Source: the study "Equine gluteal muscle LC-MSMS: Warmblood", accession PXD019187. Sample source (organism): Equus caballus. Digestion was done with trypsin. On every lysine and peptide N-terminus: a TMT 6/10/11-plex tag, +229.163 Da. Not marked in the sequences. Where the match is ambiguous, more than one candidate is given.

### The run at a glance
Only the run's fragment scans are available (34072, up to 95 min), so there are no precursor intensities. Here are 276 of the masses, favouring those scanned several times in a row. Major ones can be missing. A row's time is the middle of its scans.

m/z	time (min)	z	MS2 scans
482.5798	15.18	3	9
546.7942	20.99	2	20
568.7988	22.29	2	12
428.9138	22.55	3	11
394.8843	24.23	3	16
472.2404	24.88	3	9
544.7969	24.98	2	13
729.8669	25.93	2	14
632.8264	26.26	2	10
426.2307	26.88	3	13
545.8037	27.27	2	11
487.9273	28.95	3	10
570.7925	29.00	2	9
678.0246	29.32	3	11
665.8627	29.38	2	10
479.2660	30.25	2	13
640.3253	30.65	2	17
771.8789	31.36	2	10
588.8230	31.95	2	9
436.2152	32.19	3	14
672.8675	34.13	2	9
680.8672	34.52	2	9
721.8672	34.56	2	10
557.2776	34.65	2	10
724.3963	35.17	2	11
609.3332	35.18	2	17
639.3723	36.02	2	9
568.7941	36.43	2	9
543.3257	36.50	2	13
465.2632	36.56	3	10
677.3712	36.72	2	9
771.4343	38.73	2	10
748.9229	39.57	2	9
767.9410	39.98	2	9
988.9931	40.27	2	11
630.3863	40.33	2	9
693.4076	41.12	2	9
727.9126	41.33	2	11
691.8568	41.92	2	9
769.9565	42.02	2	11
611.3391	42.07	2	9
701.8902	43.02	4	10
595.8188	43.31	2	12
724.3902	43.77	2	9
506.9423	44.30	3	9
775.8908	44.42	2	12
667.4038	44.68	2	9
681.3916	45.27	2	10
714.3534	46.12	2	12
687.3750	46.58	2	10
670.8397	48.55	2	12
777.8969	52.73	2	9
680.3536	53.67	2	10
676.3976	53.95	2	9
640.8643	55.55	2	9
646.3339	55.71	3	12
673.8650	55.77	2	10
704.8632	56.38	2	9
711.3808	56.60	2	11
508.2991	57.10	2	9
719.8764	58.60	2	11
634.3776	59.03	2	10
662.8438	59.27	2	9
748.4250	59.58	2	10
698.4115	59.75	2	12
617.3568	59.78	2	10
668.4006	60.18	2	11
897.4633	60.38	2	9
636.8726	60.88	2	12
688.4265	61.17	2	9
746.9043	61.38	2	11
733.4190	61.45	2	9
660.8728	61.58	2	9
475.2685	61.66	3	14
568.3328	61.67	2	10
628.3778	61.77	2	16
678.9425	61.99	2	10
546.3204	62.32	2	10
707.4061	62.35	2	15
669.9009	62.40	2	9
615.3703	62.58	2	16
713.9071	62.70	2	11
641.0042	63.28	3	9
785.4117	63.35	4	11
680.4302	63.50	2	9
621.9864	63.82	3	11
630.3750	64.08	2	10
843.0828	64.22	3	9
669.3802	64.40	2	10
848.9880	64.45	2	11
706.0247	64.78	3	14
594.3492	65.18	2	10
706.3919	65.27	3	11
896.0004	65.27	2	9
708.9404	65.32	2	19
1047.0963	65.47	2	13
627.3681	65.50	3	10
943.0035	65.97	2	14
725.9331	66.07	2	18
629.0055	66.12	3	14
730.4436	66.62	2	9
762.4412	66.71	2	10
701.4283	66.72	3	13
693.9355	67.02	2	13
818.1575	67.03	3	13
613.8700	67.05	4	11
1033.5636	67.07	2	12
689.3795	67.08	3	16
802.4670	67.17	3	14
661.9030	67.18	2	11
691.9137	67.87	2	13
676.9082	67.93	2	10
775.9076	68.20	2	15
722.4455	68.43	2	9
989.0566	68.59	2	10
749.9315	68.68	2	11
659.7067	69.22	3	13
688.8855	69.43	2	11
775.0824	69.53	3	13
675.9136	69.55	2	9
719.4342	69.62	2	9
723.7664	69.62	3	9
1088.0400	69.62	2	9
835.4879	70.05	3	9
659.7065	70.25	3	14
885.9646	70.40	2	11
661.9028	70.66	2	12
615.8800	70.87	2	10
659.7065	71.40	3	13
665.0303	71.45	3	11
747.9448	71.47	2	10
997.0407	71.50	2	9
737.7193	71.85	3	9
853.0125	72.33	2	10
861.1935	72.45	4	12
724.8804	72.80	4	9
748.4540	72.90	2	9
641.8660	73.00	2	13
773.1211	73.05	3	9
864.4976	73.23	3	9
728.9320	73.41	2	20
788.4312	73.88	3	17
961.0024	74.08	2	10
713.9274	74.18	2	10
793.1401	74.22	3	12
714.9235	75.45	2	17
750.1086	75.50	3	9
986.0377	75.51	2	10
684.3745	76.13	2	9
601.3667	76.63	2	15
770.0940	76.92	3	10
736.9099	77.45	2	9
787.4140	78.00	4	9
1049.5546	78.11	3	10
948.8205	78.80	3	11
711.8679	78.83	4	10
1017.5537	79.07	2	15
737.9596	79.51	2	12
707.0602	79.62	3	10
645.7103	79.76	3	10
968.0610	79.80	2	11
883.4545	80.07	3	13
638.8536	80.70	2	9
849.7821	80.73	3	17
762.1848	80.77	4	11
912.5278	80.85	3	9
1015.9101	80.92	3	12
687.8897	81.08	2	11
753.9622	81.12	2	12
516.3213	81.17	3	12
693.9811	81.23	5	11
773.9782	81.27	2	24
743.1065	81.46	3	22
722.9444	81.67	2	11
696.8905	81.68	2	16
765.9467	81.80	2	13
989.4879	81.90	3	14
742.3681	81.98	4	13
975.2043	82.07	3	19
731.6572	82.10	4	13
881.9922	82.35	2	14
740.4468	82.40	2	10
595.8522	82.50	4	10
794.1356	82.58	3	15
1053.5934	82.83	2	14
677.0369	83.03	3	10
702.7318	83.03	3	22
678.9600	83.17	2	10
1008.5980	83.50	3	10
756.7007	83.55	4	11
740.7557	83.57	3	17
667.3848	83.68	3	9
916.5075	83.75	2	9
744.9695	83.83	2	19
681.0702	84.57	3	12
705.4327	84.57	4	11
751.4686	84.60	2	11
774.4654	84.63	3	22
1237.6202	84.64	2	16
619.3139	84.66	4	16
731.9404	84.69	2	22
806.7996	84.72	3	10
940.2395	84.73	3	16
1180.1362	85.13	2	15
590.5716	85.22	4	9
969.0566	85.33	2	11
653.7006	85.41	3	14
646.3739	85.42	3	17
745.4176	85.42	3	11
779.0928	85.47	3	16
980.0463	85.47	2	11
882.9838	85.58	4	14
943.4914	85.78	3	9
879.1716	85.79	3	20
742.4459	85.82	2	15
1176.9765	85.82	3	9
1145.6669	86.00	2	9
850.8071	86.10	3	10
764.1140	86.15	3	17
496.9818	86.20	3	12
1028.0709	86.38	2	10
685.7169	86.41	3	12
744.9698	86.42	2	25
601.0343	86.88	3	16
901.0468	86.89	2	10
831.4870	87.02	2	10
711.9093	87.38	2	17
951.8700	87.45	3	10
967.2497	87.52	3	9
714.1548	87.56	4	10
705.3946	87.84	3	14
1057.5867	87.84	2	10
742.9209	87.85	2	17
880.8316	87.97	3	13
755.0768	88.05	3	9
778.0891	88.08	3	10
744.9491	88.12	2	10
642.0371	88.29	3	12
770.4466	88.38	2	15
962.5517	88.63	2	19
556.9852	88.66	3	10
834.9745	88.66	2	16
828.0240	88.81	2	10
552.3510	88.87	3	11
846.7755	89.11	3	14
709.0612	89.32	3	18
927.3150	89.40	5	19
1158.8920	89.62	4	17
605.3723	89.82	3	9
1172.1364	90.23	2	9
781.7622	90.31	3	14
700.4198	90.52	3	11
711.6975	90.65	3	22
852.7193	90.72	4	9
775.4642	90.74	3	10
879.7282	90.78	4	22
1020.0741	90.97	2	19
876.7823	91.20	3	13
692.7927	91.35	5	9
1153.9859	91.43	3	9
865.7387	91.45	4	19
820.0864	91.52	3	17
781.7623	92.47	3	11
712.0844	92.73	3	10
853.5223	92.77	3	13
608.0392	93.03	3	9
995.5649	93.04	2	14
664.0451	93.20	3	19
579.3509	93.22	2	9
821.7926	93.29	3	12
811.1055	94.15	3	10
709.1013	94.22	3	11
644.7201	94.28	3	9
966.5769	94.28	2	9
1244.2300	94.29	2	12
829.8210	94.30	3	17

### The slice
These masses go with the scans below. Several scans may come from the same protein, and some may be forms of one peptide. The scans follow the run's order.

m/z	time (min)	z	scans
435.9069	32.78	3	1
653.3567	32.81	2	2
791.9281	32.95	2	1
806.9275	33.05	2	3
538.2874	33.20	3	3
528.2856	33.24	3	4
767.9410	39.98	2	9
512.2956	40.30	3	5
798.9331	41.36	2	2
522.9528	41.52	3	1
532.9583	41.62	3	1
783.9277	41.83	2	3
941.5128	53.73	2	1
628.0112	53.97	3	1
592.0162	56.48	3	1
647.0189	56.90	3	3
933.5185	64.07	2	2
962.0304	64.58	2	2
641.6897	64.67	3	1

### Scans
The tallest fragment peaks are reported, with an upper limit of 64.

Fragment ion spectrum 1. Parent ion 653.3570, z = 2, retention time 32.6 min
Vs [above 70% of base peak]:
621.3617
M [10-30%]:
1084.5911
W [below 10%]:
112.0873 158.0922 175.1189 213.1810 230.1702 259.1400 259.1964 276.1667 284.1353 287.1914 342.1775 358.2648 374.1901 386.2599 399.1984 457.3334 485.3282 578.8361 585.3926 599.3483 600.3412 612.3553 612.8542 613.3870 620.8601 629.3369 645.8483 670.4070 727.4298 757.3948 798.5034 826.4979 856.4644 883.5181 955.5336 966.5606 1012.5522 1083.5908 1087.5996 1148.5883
Candidate: GVVQGGVGM[Oxidation]TR (99%)
From: Perilipin-4 (PLIN4, A0A3Q2LFC7)
Peaks accounted for: Imm-R-NH3 112.0873; y1-NH3 158.0922; y1 175.1189; cleaved tag 230.1702; y2-NH3 259.1400; a1 259.1964; y2 276.1667; b1 287.1914; internal VQGG 342.1775; a2 358.2648; b2 386.2599; a3 457.3334; b3 485.3282; a4 585.3926; b4 613.3870; p-CH4SO 2+ 621.3617; y7-CH4SO 629.3369; b5 670.4070; b6 727.4298; y8-CH4SO 757.3948; a7 798.5034; b7 826.4979; y9-CH4SO 856.4644; b8 883.5181; y10-CH4SO 955.5336; b9-CH4SO 966.5606; b9-H2O 1012.5522

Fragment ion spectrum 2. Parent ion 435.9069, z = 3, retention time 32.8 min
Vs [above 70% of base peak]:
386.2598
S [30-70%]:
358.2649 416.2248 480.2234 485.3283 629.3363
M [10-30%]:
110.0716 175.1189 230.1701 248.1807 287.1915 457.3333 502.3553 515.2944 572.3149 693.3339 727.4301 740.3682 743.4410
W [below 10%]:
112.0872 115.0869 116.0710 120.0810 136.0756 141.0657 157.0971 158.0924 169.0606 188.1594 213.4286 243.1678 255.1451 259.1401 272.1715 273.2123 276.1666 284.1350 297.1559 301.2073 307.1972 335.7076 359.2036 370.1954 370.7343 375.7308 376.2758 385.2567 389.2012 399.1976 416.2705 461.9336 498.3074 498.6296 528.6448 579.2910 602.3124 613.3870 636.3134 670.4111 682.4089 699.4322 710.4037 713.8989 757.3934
The same neutral mass as scan 1, in a different charge state and at about the same time. The peaks in common include that scan's b1, b2, b3, b4, b5, b6, y1 and y2.
Candidate: GVVQGGVGM[Oxidation]TR (99%)
From: Perilipin-4 (PLIN4, A0A3Q2LFC7)
Peaks accounted for: Imm-R-NH3 112.0872; internal GV 157.0971; y1-NH3 158.0924; y1 175.1189; cleaved tag 230.1701; y2-NH3 259.1401; y2 276.1666; b1 287.1915; a2 358.2649; y3-CH4SO 359.2036; b2 386.2598; y4-CH4SO 416.2248; a3 457.3333; y4 480.2234; b3 485.3283; y5-CH4SO 515.2944; y6-CH4SO 572.3149; y5 579.2910; b4 613.3870; y7-CH4SO 629.3363; y6 636.3134; b5 670.4111; y7 693.3339; a6 699.4322; b6-NH3 710.4037; b6 727.4301; y8-CH4SO 757.3934

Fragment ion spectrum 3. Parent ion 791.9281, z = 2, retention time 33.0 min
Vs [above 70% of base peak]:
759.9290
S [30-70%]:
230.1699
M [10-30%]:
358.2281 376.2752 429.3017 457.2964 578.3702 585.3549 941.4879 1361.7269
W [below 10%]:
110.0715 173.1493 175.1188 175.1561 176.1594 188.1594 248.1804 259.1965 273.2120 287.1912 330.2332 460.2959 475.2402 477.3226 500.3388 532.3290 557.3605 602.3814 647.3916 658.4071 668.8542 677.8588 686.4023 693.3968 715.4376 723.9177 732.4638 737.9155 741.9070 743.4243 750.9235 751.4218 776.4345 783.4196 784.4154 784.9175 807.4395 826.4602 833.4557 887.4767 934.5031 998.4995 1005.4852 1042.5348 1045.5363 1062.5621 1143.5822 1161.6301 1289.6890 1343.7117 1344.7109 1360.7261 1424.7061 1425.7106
Candidate: GAVQTGM[Oxidation]DTTK (99%)
From: Perilipin-4 (PLIN4, A0A3Q2LFC7)
Peaks accounted for: cleaved tag 230.1699; a1 259.1965; b1 287.1912; a2 330.2332; b2 358.2281; y1 376.2752; a3 429.3017; b3 457.2964; y2-NH3 460.2959; y2 477.3226; a4 557.3605; y3 578.3702; b4 585.3549; a5 658.4071; b5 686.4023; y4 693.3968; b6 743.4243; p-CH4SO 2+ 759.9290; y5-CH4SO 776.4345; p-NH3 2+ 783.4196; b7-CH4SO 826.4602; y6-CH4SO 833.4557; y7-CH4SO 934.5031; b8-CH4SO 941.4879; y7 998.4995; b8 1005.4852; b9-CH4SO 1042.5348; y8-CH4SO 1062.5621; b10-CH4SO 1143.5822; y9-CH4SO 1161.6301

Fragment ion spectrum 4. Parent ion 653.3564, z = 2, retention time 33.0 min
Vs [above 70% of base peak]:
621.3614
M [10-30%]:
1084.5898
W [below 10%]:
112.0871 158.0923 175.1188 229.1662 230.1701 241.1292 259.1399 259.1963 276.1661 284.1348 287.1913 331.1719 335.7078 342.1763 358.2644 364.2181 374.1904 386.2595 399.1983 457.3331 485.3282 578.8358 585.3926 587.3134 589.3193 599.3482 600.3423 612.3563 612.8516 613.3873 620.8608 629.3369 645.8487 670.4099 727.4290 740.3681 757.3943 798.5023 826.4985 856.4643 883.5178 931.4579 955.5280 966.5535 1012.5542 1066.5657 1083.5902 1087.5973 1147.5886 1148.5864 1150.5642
Same neutral mass as scan 2, at another charge and at about the same time. Shared peaks include scan 2's b1, b2, b3, b4, b5, b6, y1 and y2.
Candidate: GVVQGGVGM[Oxidation]TR (99%)
From: Perilipin-4 (PLIN4, A0A3Q2LFC7)
Peaks accounted for: Imm-R-NH3 112.0871; y1-NH3 158.0923; y1 175.1188; cleaved tag 230.1701; y2-NH3 259.1399; a1 259.1963; y2 276.1661; b1 287.1913; internal VQGG 342.1763; a2 358.2644; b2 386.2595; a3 457.3331; b3 485.3282; a4 585.3926; b4 613.3873; p-CH4SO 2+ 621.3614; y7-CH4SO 629.3369; b5 670.4099; b6 727.4290; y8-CH4SO 757.3943; a7 798.5023; b7 826.4985; y9-CH4SO 856.4643; b8 883.5178; y10-CH4SO 955.5280; b9-CH4SO 966.5535

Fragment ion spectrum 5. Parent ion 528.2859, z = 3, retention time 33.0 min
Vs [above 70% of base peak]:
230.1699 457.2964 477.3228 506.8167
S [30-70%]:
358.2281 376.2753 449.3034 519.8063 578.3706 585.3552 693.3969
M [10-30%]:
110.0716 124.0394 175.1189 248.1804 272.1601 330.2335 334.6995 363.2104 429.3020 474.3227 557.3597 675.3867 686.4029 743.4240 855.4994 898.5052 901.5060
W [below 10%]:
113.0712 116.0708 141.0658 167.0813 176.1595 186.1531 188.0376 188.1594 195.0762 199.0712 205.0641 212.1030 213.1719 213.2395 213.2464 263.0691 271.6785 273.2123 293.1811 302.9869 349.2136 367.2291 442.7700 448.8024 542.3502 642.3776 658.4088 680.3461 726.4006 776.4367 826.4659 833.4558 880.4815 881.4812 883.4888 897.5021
The same neutral mass as scan 3, at another charge and at about the same time. The peaks in common include scan 3's b3, b4, b5, b6, y1, y2, y3 and y4.
Candidate: GAVQTGM[Oxidation]DTTK (99%)
From: Perilipin-4 (PLIN4, A0A3Q2LFC7)
Peaks accounted for: internal GM[Oxidation] 205.0641; cleaved tag 230.1699; internal M[Oxidation]D 263.0691; a2 330.2335; b2 358.2281; y1 376.2753; a3 429.3020; b3 457.2964; y2 477.3228; a4 557.3597; y3 578.3706; b4 585.3552; a5 658.4088; y4-H2O 675.3867; b5 686.4029; y4 693.3969; b6-NH3 726.4006; b6 743.4240; y5-CH4SO 776.4367; b7-CH4SO 826.4659; y6-CH4SO 833.4558

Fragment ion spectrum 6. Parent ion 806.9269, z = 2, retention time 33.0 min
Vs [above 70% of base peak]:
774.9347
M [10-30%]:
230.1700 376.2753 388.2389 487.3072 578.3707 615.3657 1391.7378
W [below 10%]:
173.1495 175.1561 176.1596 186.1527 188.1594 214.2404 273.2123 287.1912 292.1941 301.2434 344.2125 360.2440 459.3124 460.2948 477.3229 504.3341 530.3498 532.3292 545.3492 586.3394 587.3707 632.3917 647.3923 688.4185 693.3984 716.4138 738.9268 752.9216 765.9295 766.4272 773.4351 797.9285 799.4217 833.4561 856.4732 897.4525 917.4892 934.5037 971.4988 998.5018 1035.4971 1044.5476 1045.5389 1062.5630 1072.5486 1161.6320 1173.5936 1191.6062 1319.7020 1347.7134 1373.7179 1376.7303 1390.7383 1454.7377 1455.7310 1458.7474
Candidate: GTVQTGM[Oxidation]DTTK (99%)
From: Perilipin-4 (PLIN4, A0A3Q2LFC7)
Peaks accounted for: cleaved tag 230.1700; b1 287.1912; a2 360.2440; y1 376.2753; b2 388.2389; a3 459.3124; y2-NH3 460.2948; y2 477.3229; b3 487.3072; y3 578.3707; a4 587.3707; b4 615.3657; a5 688.4185; y4 693.3984; b5 716.4138; b6 773.4351; p-CH4SO 2+ 774.9347; p-H2O 2+ 797.9285; y6-CH4SO 833.4561; b7-CH4SO 856.4732; y6 897.4525; y7-CH4SO 934.5037; b8-CH4SO 971.4988; y7 998.5018; b8 1035.4971; y8-CH4SO 1062.5630; b9-CH4SO 1072.5486; y9-CH4SO 1161.6320; b10-CH4SO 1173.5936

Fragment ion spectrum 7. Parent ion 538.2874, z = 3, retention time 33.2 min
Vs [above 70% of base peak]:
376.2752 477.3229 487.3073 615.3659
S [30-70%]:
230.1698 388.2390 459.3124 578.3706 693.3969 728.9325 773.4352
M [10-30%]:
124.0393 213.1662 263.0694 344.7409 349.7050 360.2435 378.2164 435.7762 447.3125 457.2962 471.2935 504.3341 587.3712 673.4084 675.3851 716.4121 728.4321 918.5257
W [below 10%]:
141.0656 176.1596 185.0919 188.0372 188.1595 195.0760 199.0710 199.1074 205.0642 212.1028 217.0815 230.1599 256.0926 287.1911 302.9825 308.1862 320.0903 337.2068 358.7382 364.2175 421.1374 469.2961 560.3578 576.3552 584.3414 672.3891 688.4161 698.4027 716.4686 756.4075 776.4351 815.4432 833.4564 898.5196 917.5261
Same neutral mass as scan 6, at another charge and at about the same time. The peaks in common include that scan's b3, b4, b5, b6, y1, y2, y3 and y4.
Candidate: GTVQTGM[Oxidation]DTTK (99%)
From: Perilipin-4 (PLIN4, A0A3Q2LFC7)
Peaks accounted for: internal DT-H2O 199.0710; internal GM[Oxidation] 205.0642; internal DT 217.0815; y2-H2O 2+ 230.1599; cleaved tag 230.1698; internal M[Oxidation]D 263.0694; b1 287.1911; internal GM[Oxidation]D 320.0903; a2 360.2435; y1 376.2752; b2 388.2390; internal TGM[Oxidation]D 421.1374; a3 459.3124; b3-H2O 469.2961; y2 477.3229; b3 487.3073; y3-H2O 560.3578; y3 578.3706; a4 587.3712; b4 615.3659; y4-H2O 675.3851; a5 688.4161; y4 693.3969; b5-H2O 698.4027; b5 716.4121; b6-NH3 756.4075; b6 773.4352; y5-CH4SO 776.4351; y6-CH4SO 833.4564

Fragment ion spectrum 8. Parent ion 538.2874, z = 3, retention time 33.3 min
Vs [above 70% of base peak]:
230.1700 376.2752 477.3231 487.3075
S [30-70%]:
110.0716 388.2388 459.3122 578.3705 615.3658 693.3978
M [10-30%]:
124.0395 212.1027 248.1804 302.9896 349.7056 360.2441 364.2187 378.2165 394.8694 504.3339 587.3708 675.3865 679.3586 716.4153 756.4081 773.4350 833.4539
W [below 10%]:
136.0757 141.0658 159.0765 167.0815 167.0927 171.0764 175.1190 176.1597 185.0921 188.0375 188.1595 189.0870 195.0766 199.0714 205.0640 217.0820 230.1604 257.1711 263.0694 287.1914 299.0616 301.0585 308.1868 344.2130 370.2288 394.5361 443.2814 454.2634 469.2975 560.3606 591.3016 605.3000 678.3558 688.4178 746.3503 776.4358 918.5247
The same precursor as scan 7 and at about the same time. Recurring here: that scan's b3, b4, b5, b6, y1, y2, y3 and y4.
Candidate: GTVQTGM[Oxidation]DTTK (99%)
From: Perilipin-4 (PLIN4, A0A3Q2LFC7)
Peaks accounted for: internal TG-H2O 141.0658; internal TG 159.0765; internal DT-CO 189.0870; internal DT-H2O 199.0714; internal GM[Oxidation] 205.0640; internal DT 217.0820; y2-H2O 2+ 230.1604; cleaved tag 230.1700; internal M[Oxidation]D 263.0694; b1 287.1914; a2 360.2441; b2-H2O 370.2288; y1 376.2752; b2 388.2388; a3 459.3122; b3-H2O 469.2975; y2 477.3231; b3 487.3075; y3-H2O 560.3606; y3 578.3705; a4 587.3708; b4 615.3658; y4-H2O 675.3865; a5 688.4178; y4 693.3978; b5 716.4153; b6-NH3 756.4081; b6 773.4350; y5-CH4SO 776.4358; y6-CH4SO 833.4539

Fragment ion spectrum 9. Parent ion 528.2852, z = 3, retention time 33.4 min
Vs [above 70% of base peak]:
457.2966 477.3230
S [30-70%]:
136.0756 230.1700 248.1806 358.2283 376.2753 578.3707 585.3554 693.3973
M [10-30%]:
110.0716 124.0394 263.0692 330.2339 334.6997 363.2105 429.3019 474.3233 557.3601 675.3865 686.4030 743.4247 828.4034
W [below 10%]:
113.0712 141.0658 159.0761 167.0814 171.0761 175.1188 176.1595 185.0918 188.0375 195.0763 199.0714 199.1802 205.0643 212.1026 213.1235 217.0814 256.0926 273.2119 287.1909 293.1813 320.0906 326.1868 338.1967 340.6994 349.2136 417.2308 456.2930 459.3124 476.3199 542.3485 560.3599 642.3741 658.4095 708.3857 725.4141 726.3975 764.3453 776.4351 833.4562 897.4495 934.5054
The same precursor as scan 5 and at about the same time. Shared peaks include scan 5's b3, b4, b5, b6, y1, y2, y3 and y4.
Candidate: GAVQTGM[Oxidation]DTTK (99%)
From: Perilipin-4 (PLIN4, A0A3Q2LFC7)
Peaks accounted for: internal TG-H2O 141.0658; internal TG 159.0761; internal DT-H2O 199.0714; internal GM[Oxidation] 205.0643; internal DT 217.0814; cleaved tag 230.1700; internal M[Oxidation]D 263.0692; b1 287.1909; internal GM[Oxidation]D 320.0906; a2 330.2339; y4-H2O 2+ 338.1967; b2 358.2283; y1 376.2753; a3 429.3019; b3 457.2966; y2-H2O 459.3124; y2 477.3230; a4 557.3601; y3-H2O 560.3599; y3 578.3707; b4 585.3554; a5 658.4095; y4-H2O 675.3865; b5 686.4030; y4 693.3973; b6-H2O 725.4141; b6-NH3 726.3975; b6 743.4247; y5-CH4SO 776.4351; y6-CH4SO 833.4562; y6 897.4495; y7-CH4SO 934.5054

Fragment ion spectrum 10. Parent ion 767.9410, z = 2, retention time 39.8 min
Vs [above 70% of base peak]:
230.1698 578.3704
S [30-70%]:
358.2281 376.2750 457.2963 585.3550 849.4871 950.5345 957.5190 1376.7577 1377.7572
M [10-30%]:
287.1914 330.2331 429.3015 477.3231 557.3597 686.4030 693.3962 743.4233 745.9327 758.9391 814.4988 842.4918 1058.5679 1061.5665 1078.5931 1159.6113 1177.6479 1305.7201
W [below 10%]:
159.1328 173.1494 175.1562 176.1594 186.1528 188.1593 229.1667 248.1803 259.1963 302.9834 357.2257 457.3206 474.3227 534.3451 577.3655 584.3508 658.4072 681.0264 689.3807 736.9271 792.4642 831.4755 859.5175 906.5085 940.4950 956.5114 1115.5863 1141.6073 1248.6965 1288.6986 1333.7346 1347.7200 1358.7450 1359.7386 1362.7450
Candidate: GAVQTGVDTTK (99%)
From: Perilipin-4 (PLIN4, A0A3Q2LFC7)
Peaks accounted for: cleaved tag 230.1698; a1 259.1963; b1 287.1914; a2 330.2331; b2 358.2281; y1 376.2750; a3 429.3015; b3 457.2963; y2 477.3231; a4 557.3597; y3 578.3704; b4 585.3550; a5 658.4072; b5 686.4030; y4 693.3962; b6 743.4233; p-H2O 2+ 758.9391; y5 792.4642; a7 814.4988; y6-H2O 831.4755; b7 842.4918; y6 849.4871; b8-NH3 940.4950; y7 950.5345; b8 957.5190; b9 1058.5679; y8-NH3 1061.5665; y8 1078.5931; b10-H2O 1141.6073; b10 1159.6113; y10 1248.6965

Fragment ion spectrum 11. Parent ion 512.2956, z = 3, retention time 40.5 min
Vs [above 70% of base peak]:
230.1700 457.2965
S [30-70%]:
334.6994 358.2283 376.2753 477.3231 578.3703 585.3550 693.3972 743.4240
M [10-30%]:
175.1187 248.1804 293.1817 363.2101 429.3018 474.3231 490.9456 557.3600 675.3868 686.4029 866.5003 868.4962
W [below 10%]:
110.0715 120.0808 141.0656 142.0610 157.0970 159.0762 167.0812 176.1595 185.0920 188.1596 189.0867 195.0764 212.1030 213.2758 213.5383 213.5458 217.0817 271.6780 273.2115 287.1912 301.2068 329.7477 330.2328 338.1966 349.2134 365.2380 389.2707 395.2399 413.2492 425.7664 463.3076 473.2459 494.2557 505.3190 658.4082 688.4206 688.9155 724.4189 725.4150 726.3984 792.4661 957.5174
Same neutral mass as scan 10, in a different charge state. Shared peaks include that scan's b5, b6, b8, y1, y2, y3, y4 and y5.
Candidate: GAVQTGVDTTK (99%)
From: Perilipin-4 (PLIN4, A0A3Q2LFC7)
Peaks accounted for: internal TG-H2O 141.0656; internal GV 157.0970; internal TG 159.0762; internal DT-CO 189.0867; internal DT 217.0817; cleaved tag 230.1700; b1 287.1912; a2 330.2328; y4-H2O 2+ 338.1966; b2 358.2283; y1 376.2753; a3 429.3018; b3 457.2965; y2 477.3231; a4 557.3600; y3 578.3703; b4 585.3550; a5 658.4082; y4-H2O 675.3868; b5 686.4029; y4 693.3972; b6-H2O 725.4150; b6-NH3 726.3984; b6 743.4240; y5 792.4661; b8 957.5174

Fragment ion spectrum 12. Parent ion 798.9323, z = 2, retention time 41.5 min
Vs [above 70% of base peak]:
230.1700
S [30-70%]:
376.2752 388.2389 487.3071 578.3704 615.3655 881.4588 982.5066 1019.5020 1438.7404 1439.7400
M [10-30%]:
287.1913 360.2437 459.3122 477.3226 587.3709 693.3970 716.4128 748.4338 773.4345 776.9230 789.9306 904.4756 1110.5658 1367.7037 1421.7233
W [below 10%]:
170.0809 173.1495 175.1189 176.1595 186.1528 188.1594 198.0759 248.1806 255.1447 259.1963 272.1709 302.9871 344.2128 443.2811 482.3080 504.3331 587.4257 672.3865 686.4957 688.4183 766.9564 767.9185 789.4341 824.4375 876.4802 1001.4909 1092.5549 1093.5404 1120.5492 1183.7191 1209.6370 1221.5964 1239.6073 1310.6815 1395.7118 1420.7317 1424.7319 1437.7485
Compared with scan 6, the neutral mass is about 15.99 Da lighter. Shared peaks include scan 6's b3, b4, b5, b6, y1, y2, y3 and y4. Moved by the same mass: scan 6's b8 to 1019.5020, y6 to 881.4588, y7 to 982.5066.
Candidate: GTVQTGMDTTK (99%)
From: Perilipin-4 (PLIN4, A0A3Q2LFC7)
Peaks accounted for: cleaved tag 230.1700; a1 259.1963; b1 287.1913; a2 360.2437; y1 376.2752; b2 388.2389; a3 459.3122; y2 477.3226; b3 487.3071; y3 578.3704; a4 587.3709; b4 615.3655; a5 688.4183; y4 693.3970; b5 716.4128; b6 773.4345; p-H2O 2+ 789.9306; y5 824.4375; a7 876.4802; y6 881.4588; b7 904.4756; y7 982.5066; b8-H2O 1001.4909; b8 1019.5020; y8-H2O 1092.5549; y8-NH3 1093.5404; y8 1110.5658; b9 1120.5492; y9 1209.6370; b10 1221.5964; y10 1310.6815

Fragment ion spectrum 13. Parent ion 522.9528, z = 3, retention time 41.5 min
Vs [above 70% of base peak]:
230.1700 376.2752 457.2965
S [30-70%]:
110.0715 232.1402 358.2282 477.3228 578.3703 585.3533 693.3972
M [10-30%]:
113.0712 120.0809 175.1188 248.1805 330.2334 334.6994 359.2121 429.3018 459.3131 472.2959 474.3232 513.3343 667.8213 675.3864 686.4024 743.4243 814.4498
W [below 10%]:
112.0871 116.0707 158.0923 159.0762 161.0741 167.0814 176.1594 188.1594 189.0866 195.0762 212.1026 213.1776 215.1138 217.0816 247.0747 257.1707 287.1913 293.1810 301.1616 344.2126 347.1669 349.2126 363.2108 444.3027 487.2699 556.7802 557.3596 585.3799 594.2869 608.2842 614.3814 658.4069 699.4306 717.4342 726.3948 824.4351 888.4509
Compared with scan 9, this peptide measures about 16.00 Da lighter. Shared peaks include scan 9's b3, b4, b5, b6, y1, y2, y3 and y4.
Candidate: GAVQTGMDTTK (99%)
From: Perilipin-4 (PLIN4, A0A3Q2LFC7)
Peaks accounted for: internal TG 159.0762; internal DT-CO 189.0866; internal DT 217.0816; cleaved tag 230.1700; internal MD 247.0747; b1 287.1913; a2 330.2334; b2 358.2282; y1 376.2752; a3 429.3018; b3 457.2965; y2-H2O 459.3131; y2 477.3228; a4 557.3596; y3 578.3703; b4 585.3533; a5 658.4069; y4-H2O 675.3864; b5 686.4024; y4 693.3972; b6-NH3 726.3948; b6 743.4243; y5 824.4351

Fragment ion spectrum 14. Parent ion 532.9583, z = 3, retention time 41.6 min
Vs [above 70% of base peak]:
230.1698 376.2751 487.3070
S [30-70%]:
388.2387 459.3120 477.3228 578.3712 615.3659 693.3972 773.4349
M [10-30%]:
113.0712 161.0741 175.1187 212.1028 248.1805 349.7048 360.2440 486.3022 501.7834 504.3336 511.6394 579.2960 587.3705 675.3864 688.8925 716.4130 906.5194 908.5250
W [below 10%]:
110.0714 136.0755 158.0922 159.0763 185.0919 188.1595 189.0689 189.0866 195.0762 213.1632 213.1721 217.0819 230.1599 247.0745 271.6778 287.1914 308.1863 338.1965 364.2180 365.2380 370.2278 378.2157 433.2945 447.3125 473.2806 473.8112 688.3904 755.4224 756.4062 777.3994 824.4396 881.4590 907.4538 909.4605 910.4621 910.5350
Same neutral mass as scan 12, in a different charge state and at about the same time. Recurring here: scan 12's b5, b6, y1, y2, y3, y4, y5 and y6.
Candidate: GTVQTGMDTTK (99%)
From: Perilipin-4 (PLIN4, A0A3Q2LFC7)
Peaks accounted for: internal TG 159.0763; internal GM-CO 161.0741; internal GM 189.0689; internal DT-CO 189.0866; internal DT 217.0819; y2-H2O 2+ 230.1599; cleaved tag 230.1698; internal MD 247.0745; b1 287.1914; y4-H2O 2+ 338.1965; a2 360.2440; b2-H2O 370.2278; y1 376.2751; b2 388.2387; a3 459.3120; y2 477.3228; b3 487.3070; y3 578.3712; a4 587.3705; b4 615.3659; y4-H2O 675.3864; y4 693.3972; b5 716.4130; b6-H2O 755.4224; b6-NH3 756.4062; b6 773.4349; y5 824.4396; y6 881.4590

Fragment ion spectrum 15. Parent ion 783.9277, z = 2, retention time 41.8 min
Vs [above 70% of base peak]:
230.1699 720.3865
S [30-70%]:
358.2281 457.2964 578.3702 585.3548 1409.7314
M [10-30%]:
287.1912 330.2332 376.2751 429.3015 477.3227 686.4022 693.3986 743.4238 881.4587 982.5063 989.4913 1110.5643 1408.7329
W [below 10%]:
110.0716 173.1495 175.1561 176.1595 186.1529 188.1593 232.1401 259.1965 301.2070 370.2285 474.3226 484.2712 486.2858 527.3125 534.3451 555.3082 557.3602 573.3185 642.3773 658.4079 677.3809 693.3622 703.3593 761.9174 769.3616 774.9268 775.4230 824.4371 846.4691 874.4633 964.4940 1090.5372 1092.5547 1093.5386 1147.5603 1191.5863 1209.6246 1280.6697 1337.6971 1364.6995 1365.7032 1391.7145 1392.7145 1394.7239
Same neutral mass as scan 13, at another charge and at about the same time. Shared peaks include that scan's b4, b5, b6, y1, y2, y3, y4 and y5.
Candidate: GAVQTGMDTTK (99%)
From: Perilipin-4 (PLIN4, A0A3Q2LFC7)
Peaks accounted for: cleaved tag 230.1699; a1 259.1965; b1 287.1912; a2 330.2332; b2 358.2281; y1 376.2751; a3 429.3015; b3 457.2964; y2 477.3227; a4 557.3602; y3 578.3702; b4 585.3548; a5 658.4079; b5 686.4022; y4 693.3986; b6 743.4238; p-H2O 2+ 774.9268; p-NH3 2+ 775.4230; y5 824.4371; a7 846.4691; b7 874.4633; y6 881.4587; y7-H2O 964.4940; y7 982.5063; b8 989.4913; b9 1090.5372; y8-H2O 1092.5547; y8-NH3 1093.5386; y8 1110.5643; b10 1191.5863; y9 1209.6246; y10 1280.6697

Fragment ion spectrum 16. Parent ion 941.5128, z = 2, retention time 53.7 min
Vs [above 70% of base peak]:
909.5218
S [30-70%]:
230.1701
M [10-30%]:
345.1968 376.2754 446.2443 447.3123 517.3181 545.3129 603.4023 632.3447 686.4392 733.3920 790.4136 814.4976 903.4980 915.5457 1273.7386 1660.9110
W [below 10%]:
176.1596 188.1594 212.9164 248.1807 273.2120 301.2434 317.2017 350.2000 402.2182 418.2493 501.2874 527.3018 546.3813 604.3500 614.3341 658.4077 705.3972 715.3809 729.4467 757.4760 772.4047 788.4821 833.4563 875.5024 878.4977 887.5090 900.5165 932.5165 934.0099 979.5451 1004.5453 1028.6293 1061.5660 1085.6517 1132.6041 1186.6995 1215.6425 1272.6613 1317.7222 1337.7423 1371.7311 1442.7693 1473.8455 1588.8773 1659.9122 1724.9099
Candidate: DTVSTGLTGAM[Oxidation]GVAK (99%)
From: Perilipin-4 (PLIN4, A0A3Q2LFC7)
Peaks accounted for: cleaved tag 230.1701; a1 317.2017; b1 345.1968; y1 376.2754; a2 418.2493; b2 446.2443; y2 447.3123; a3 517.3181; b3-H2O 527.3018; b3 545.3129; y3 546.3813; y4 603.4023; a4 604.3500; b4-H2O 614.3341; b4 632.3447; y5-CH4SO 686.4392; a5 705.3972; b5-H2O 715.3809; b5 733.3920; y6-CH4SO 757.4760; b6-H2O 772.4047; b6 790.4136; y7-CH4SO 814.4976; a7 875.5024; y7 878.4977; b7 903.4980; p-CH4SO 2+ 909.5218; y8-CH4SO 915.5457; p-H2O 2+ 932.5165; y8 979.5451; b8 1004.5453; y9-CH4SO 1028.6293; b9 1061.5660; y10-CH4SO 1085.6517; b10 1132.6041; y11-CH4SO 1186.6995; b11-CH4SO 1215.6425; b12-CH4SO 1272.6613; y12-CH4SO 1273.7386; b13-CH4SO 1371.7311; b14-CH4SO 1442.7693; y14-CH4SO 1473.8455

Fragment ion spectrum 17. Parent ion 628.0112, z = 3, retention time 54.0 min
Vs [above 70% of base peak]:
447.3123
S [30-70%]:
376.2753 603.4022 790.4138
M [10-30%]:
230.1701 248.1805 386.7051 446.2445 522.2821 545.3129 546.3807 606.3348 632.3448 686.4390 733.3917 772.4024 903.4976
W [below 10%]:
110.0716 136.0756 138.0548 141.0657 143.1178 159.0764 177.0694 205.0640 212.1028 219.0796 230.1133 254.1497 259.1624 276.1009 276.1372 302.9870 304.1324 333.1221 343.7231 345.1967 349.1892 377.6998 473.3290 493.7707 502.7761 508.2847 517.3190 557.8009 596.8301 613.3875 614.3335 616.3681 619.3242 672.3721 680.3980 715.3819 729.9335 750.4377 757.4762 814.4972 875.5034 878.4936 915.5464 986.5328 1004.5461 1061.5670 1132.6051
The same neutral mass as scan 16, at another charge and at about the same time. The peaks in common include that scan's b8, b9, b10, y1, y2, y3, y4 and y7.
Candidate: DTVSTGLTGAM[Oxidation]GVAK (99%)
From: Perilipin-4 (PLIN4, A0A3Q2LFC7)
Peaks accounted for: internal TG-H2O 141.0657; internal TG 159.0764; internal M[Oxidation]G-CO 177.0694; internal M[Oxidation]G 205.0640; internal TGA-H2O 212.1028; internal AM[Oxidation] 219.0796; internal TGA 230.1133; cleaved tag 230.1701; internal GAM[Oxidation] 276.1009; internal M[Oxidation]GV 304.1324; internal GAM[Oxidation]G 333.1221; b1 345.1967; y1 376.2753; b2 446.2445; y2 447.3123; a3 517.3190; b3 545.3129; y3 546.3807; y4 603.4022; b4-H2O 614.3335; b4 632.3448; y5-CH4SO 686.4390; b5-H2O 715.3819; b5 733.3917; y5 750.4377; y6-CH4SO 757.4762; b6-H2O 772.4024; b6 790.4138; y7-CH4SO 814.4972; a7 875.5034; y7 878.4936; b7 903.4976; y8-CH4SO 915.5464; b8-H2O 986.5328; b8 1004.5461; b9 1061.5670; b10 1132.6051

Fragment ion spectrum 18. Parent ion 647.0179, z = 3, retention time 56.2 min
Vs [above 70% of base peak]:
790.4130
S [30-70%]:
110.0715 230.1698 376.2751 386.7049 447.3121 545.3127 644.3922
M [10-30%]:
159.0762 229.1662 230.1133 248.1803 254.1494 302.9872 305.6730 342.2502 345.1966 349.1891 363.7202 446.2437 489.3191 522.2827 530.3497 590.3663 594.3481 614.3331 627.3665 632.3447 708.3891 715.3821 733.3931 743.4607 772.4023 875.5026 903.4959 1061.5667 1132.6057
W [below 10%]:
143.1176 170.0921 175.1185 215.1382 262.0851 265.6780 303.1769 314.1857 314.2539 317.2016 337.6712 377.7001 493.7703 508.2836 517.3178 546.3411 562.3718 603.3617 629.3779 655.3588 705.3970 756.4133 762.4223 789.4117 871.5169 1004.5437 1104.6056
Candidate: DTVSTGLTGAVNM[Oxidation]AK (99%)
From: Perilipin-4 (PLIN4, A0A3Q2LFC7)
Peaks accounted for: internal TG 159.0762; internal LT 215.1382; internal TGA 230.1133; cleaved tag 230.1698; internal NM[Oxidation] 262.0851; a1 317.2016; b1 345.1966; y1 376.2751; b2 446.2437; y2 447.3121; a3 517.3178; y3-CH4SO 530.3497; b3 545.3127; y3 594.3481; b4-H2O 614.3331; b4 632.3447; y4-CH4SO 644.3922; a5 705.3970; y4 708.3891; b5-H2O 715.3821; b5 733.3931; y5-CH4SO 743.4607; a6 762.4223; b6-H2O 772.4023; b6 790.4130; y7-CH4SO 871.5169; a7 875.5026; b7 903.4959; b8 1004.5437; b9 1061.5667; a10 1104.6056; b10 1132.6057

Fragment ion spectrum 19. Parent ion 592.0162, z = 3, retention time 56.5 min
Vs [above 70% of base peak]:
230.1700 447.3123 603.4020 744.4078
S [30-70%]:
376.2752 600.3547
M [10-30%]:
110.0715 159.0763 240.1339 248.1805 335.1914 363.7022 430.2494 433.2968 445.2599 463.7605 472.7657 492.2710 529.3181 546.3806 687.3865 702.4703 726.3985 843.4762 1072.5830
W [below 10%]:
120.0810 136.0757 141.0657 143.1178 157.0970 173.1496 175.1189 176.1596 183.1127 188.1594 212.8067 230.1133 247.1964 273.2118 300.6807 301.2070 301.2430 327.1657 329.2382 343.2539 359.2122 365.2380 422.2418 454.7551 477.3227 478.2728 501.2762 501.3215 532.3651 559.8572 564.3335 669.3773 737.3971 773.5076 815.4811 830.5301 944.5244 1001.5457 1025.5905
Candidate: EAVASGVTGAVGVAK (99%)
From: Perilipin-4 (PLIN4, A0A3Q2LFC7)
Peaks accounted for: internal AS-H2O 141.0657; internal GV 157.0970; internal AS 159.0763; internal TGA 230.1133; cleaved tag 230.1700; b1 359.2122; y1 376.2752; b2 430.2494; y2 447.3123; a3 501.3215; b3 529.3181; y3 546.3806; b4 600.3547; y4 603.4020; b5-H2O 669.3773; b5 687.3865; y5 702.4703; b6-H2O 726.3985; b6 744.4078; y6 773.5076; a7 815.4811; y7 830.5301; b7 843.4762; b8 944.5244; b9 1001.5457; b10 1072.5830

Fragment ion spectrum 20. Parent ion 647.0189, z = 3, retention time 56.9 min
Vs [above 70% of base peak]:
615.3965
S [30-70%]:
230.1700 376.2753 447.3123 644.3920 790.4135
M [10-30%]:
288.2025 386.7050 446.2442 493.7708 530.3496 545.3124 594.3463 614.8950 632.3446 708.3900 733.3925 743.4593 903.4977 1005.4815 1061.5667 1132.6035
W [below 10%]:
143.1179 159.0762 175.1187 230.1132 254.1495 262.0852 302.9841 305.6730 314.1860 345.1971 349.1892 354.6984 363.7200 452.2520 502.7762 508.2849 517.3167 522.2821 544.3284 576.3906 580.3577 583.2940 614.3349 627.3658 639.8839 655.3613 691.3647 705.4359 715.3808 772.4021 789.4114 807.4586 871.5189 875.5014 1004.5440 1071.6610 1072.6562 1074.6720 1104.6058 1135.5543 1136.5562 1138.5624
Same precursor as scan 18. The peaks in common include that scan's b7, b8, b9, b10, y1, y2, y3 and y4.
Candidate: DTVSTGLTGAVNM[Oxidation]AK (99%)
From: Perilipin-4 (PLIN4, A0A3Q2LFC7)
Peaks accounted for: internal TG 159.0762; internal TGA 230.1132; cleaved tag 230.1700; internal NM[Oxidation] 262.0852; b1 345.1971; y4 2+ 354.6984; y1 376.2753; b2 446.2442; y2 447.3123; a3 517.3167; y3-CH4SO 530.3496; b3 545.3124; y3 594.3463; b4-H2O 614.3349; b4 632.3446; y4-CH4SO 644.3920; y4-NH3 691.3647; y4 708.3900; b5-H2O 715.3808; b5 733.3925; y5-CH4SO 743.4593; b6-H2O 772.4021; b6 790.4135; y5 807.4586; y7-CH4SO 871.5189; a7 875.5014; b7 903.4977; b8 1004.5440; b9 1061.5667; a10 1104.6058; b10 1132.6035

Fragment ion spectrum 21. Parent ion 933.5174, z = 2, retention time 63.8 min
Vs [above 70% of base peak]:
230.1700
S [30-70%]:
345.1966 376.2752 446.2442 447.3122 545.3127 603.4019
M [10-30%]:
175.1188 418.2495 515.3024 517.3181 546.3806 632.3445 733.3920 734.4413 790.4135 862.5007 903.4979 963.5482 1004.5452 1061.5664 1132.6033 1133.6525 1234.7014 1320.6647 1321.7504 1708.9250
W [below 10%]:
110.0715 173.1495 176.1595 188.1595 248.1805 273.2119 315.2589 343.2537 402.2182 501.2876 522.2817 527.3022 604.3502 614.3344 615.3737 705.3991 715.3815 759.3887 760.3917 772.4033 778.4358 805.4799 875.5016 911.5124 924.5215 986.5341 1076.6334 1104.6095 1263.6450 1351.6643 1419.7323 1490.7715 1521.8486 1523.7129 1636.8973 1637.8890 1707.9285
Relative to scan 16, this peptide measures about 15.99 Da lighter. Shared peaks include scan 16's b7, b8, b9, b10, y1, y2, y3 and y4. Shifted by that mass: that scan's y7 to 862.5007, y8 to 963.5482.
Candidate: DTVSTGLTGAMGVAK (99%)
From: Perilipin-4 (PLIN4, A0A3Q2LFC7)
Peaks accounted for: cleaved tag 230.1700; b1 345.1966; y1 376.2752; a2 418.2495; b2 446.2442; y2 447.3122; a3 517.3181; b3-H2O 527.3022; b3 545.3127; y3 546.3806; y4 603.4019; a4 604.3502; b4-H2O 614.3344; b4 632.3445; a5 705.3991; b5-H2O 715.3815; b5 733.3920; y5 734.4413; b6-H2O 772.4033; b6 790.4135; y6 805.4799; y7 862.5007; a7 875.5016; b7 903.4979; p-H2O 2+ 924.5215; y8 963.5482; b8-H2O 986.5341; b8 1004.5452; b9 1061.5664; y9 1076.6334; a10 1104.6095; b10 1132.6033; y10 1133.6525; y11 1234.7014; b11 1263.6450; b12 1320.6647; b13 1419.7323; b14 1490.7715; y14 1521.8486

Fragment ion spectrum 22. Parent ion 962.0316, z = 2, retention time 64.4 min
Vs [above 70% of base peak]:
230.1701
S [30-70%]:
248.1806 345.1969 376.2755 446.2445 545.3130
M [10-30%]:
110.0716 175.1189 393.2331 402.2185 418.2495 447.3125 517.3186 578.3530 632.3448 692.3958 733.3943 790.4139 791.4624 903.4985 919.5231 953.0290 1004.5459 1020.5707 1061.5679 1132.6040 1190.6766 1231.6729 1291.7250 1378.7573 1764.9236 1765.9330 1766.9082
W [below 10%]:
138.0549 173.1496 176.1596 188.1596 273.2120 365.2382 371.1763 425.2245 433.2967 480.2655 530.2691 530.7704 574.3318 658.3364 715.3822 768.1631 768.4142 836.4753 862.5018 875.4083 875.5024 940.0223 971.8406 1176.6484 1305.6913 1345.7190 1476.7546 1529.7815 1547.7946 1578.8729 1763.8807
Compared with scan 18, the neutral mass is about 15.98 Da lighter. Recurring here: that scan's b5, b6, b7, b8, b9, b10, y1 and y2. Shifted by that mass: that scan's y3 to 578.3530, y4 to 692.3958.
Candidate: DTVSTGLTGAVNMAK (99%)
From: Perilipin-4 (PLIN4, A0A3Q2LFC7)
Peaks accounted for: cleaved tag 230.1701; b1 345.1969; y1 376.2755; a2 418.2495; b2 446.2445; y2 447.3125; a3 517.3186; b3 545.3130; y3 578.3530; b4 632.3448; y4 692.3958; b5-H2O 715.3822; b5 733.3943; b6 790.4139; y5 791.4624; y6 862.5018; a7 875.5024; b7 903.4985; y7 919.5231; p-H2O 2+ 953.0290; b8 1004.5459; y8 1020.5707; b9 1061.5679; b10 1132.6040; y10 1190.6766; b11 1231.6729; y11 1291.7250; b12 1345.7190; y12 1378.7573; b13 1476.7546; b14-H2O 1529.7815; b14 1547.7946; y14 1578.8729

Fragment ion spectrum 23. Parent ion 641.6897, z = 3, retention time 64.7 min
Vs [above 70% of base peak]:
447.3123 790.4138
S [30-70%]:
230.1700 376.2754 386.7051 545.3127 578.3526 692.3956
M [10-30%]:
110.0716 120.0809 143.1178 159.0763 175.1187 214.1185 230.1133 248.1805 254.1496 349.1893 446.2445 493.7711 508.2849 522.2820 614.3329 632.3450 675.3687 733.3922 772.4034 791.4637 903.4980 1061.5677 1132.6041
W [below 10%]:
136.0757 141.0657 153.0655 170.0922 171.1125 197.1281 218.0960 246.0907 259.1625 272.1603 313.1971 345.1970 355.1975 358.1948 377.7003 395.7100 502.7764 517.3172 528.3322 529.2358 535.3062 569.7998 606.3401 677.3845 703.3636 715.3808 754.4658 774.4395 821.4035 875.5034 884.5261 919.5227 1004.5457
The same neutral mass as scan 22, in a different charge state and at about the same time. The peaks in common include that scan's b9, b10, y1, y2, y3, y4, y5 and y7.
Candidate: DTVSTGLTGAVNMAK (99%)
From: Perilipin-4 (PLIN4, A0A3Q2LFC7)
Peaks accounted for: internal TG-H2O 141.0657; internal GL-CO 143.1178; internal TG 159.0763; internal GL 171.1125; internal VN 214.1185; internal NM-CO 218.0960; internal TGA 230.1133; cleaved tag 230.1700; internal NM 246.0907; internal TGL-H2O 254.1496; internal TGL 272.1603; b1 345.1970; y1 376.2754; b2 446.2445; y2 447.3123; a3 517.3172; b3 545.3127; y3 578.3526; b4-H2O 614.3329; b4 632.3450; y4-NH3 675.3687; y4 692.3956; b5-H2O 715.3808; b5 733.3922; b6-H2O 772.4034; y5-NH3 774.4395; b6 790.4138; y5 791.4637; a7 875.5034; b7 903.4980; y7 919.5227; b8 1004.5457; b9 1061.5677; b10 1132.6041

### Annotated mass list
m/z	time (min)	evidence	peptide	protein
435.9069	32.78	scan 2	GVVQGGVGM[Oxidation]TR	PLIN4
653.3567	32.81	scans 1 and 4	GVVQGGVGM[Oxidation]TR	PLIN4
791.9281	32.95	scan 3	GAVQTGM[Oxidation]DTTK	PLIN4
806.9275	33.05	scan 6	GTVQTGM[Oxidation]DTTK	PLIN4
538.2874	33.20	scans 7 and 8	GTVQTGM[Oxidation]DTTK	PLIN4
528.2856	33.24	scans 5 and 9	GAVQTGM[Oxidation]DTTK	PLIN4
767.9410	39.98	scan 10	GAVQTGVDTTK	PLIN4
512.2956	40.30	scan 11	GAVQTGVDTTK	PLIN4
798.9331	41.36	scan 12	GTVQTGMDTTK	PLIN4
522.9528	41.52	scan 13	GAVQTGMDTTK	PLIN4
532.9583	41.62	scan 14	GTVQTGMDTTK	PLIN4
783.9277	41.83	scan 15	GAVQTGMDTTK	PLIN4
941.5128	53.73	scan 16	DTVSTGLTGAM[Oxidation]GVAK	PLIN4
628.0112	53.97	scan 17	DTVSTGLTGAM[Oxidation]GVAK	PLIN4
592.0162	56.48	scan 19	EAVASGVTGAVGVAK	PLIN4
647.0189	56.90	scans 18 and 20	DTVSTGLTGAVNM[Oxidation]AK	PLIN4
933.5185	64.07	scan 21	DTVSTGLTGAMGVAK	PLIN4
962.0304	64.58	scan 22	DTVSTGLTGAVNMAK	PLIN4
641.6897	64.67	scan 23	DTVSTGLTGAVNMAK	PLIN4

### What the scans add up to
- Scans 1, 2, 3, 4, 5, 6, 7, 8, 9, 10, 11, 12, 13, 14, 15, 16, 17, 18, 19, 20, 21, 22 and 23: 7 peptides of Perilipin-4 (PLIN4, A0A3Q2LFC7). These scans cover residues 118-128, 136-161, 184-194, 202-216, 235-249 and 349-359 of its 1405 residues.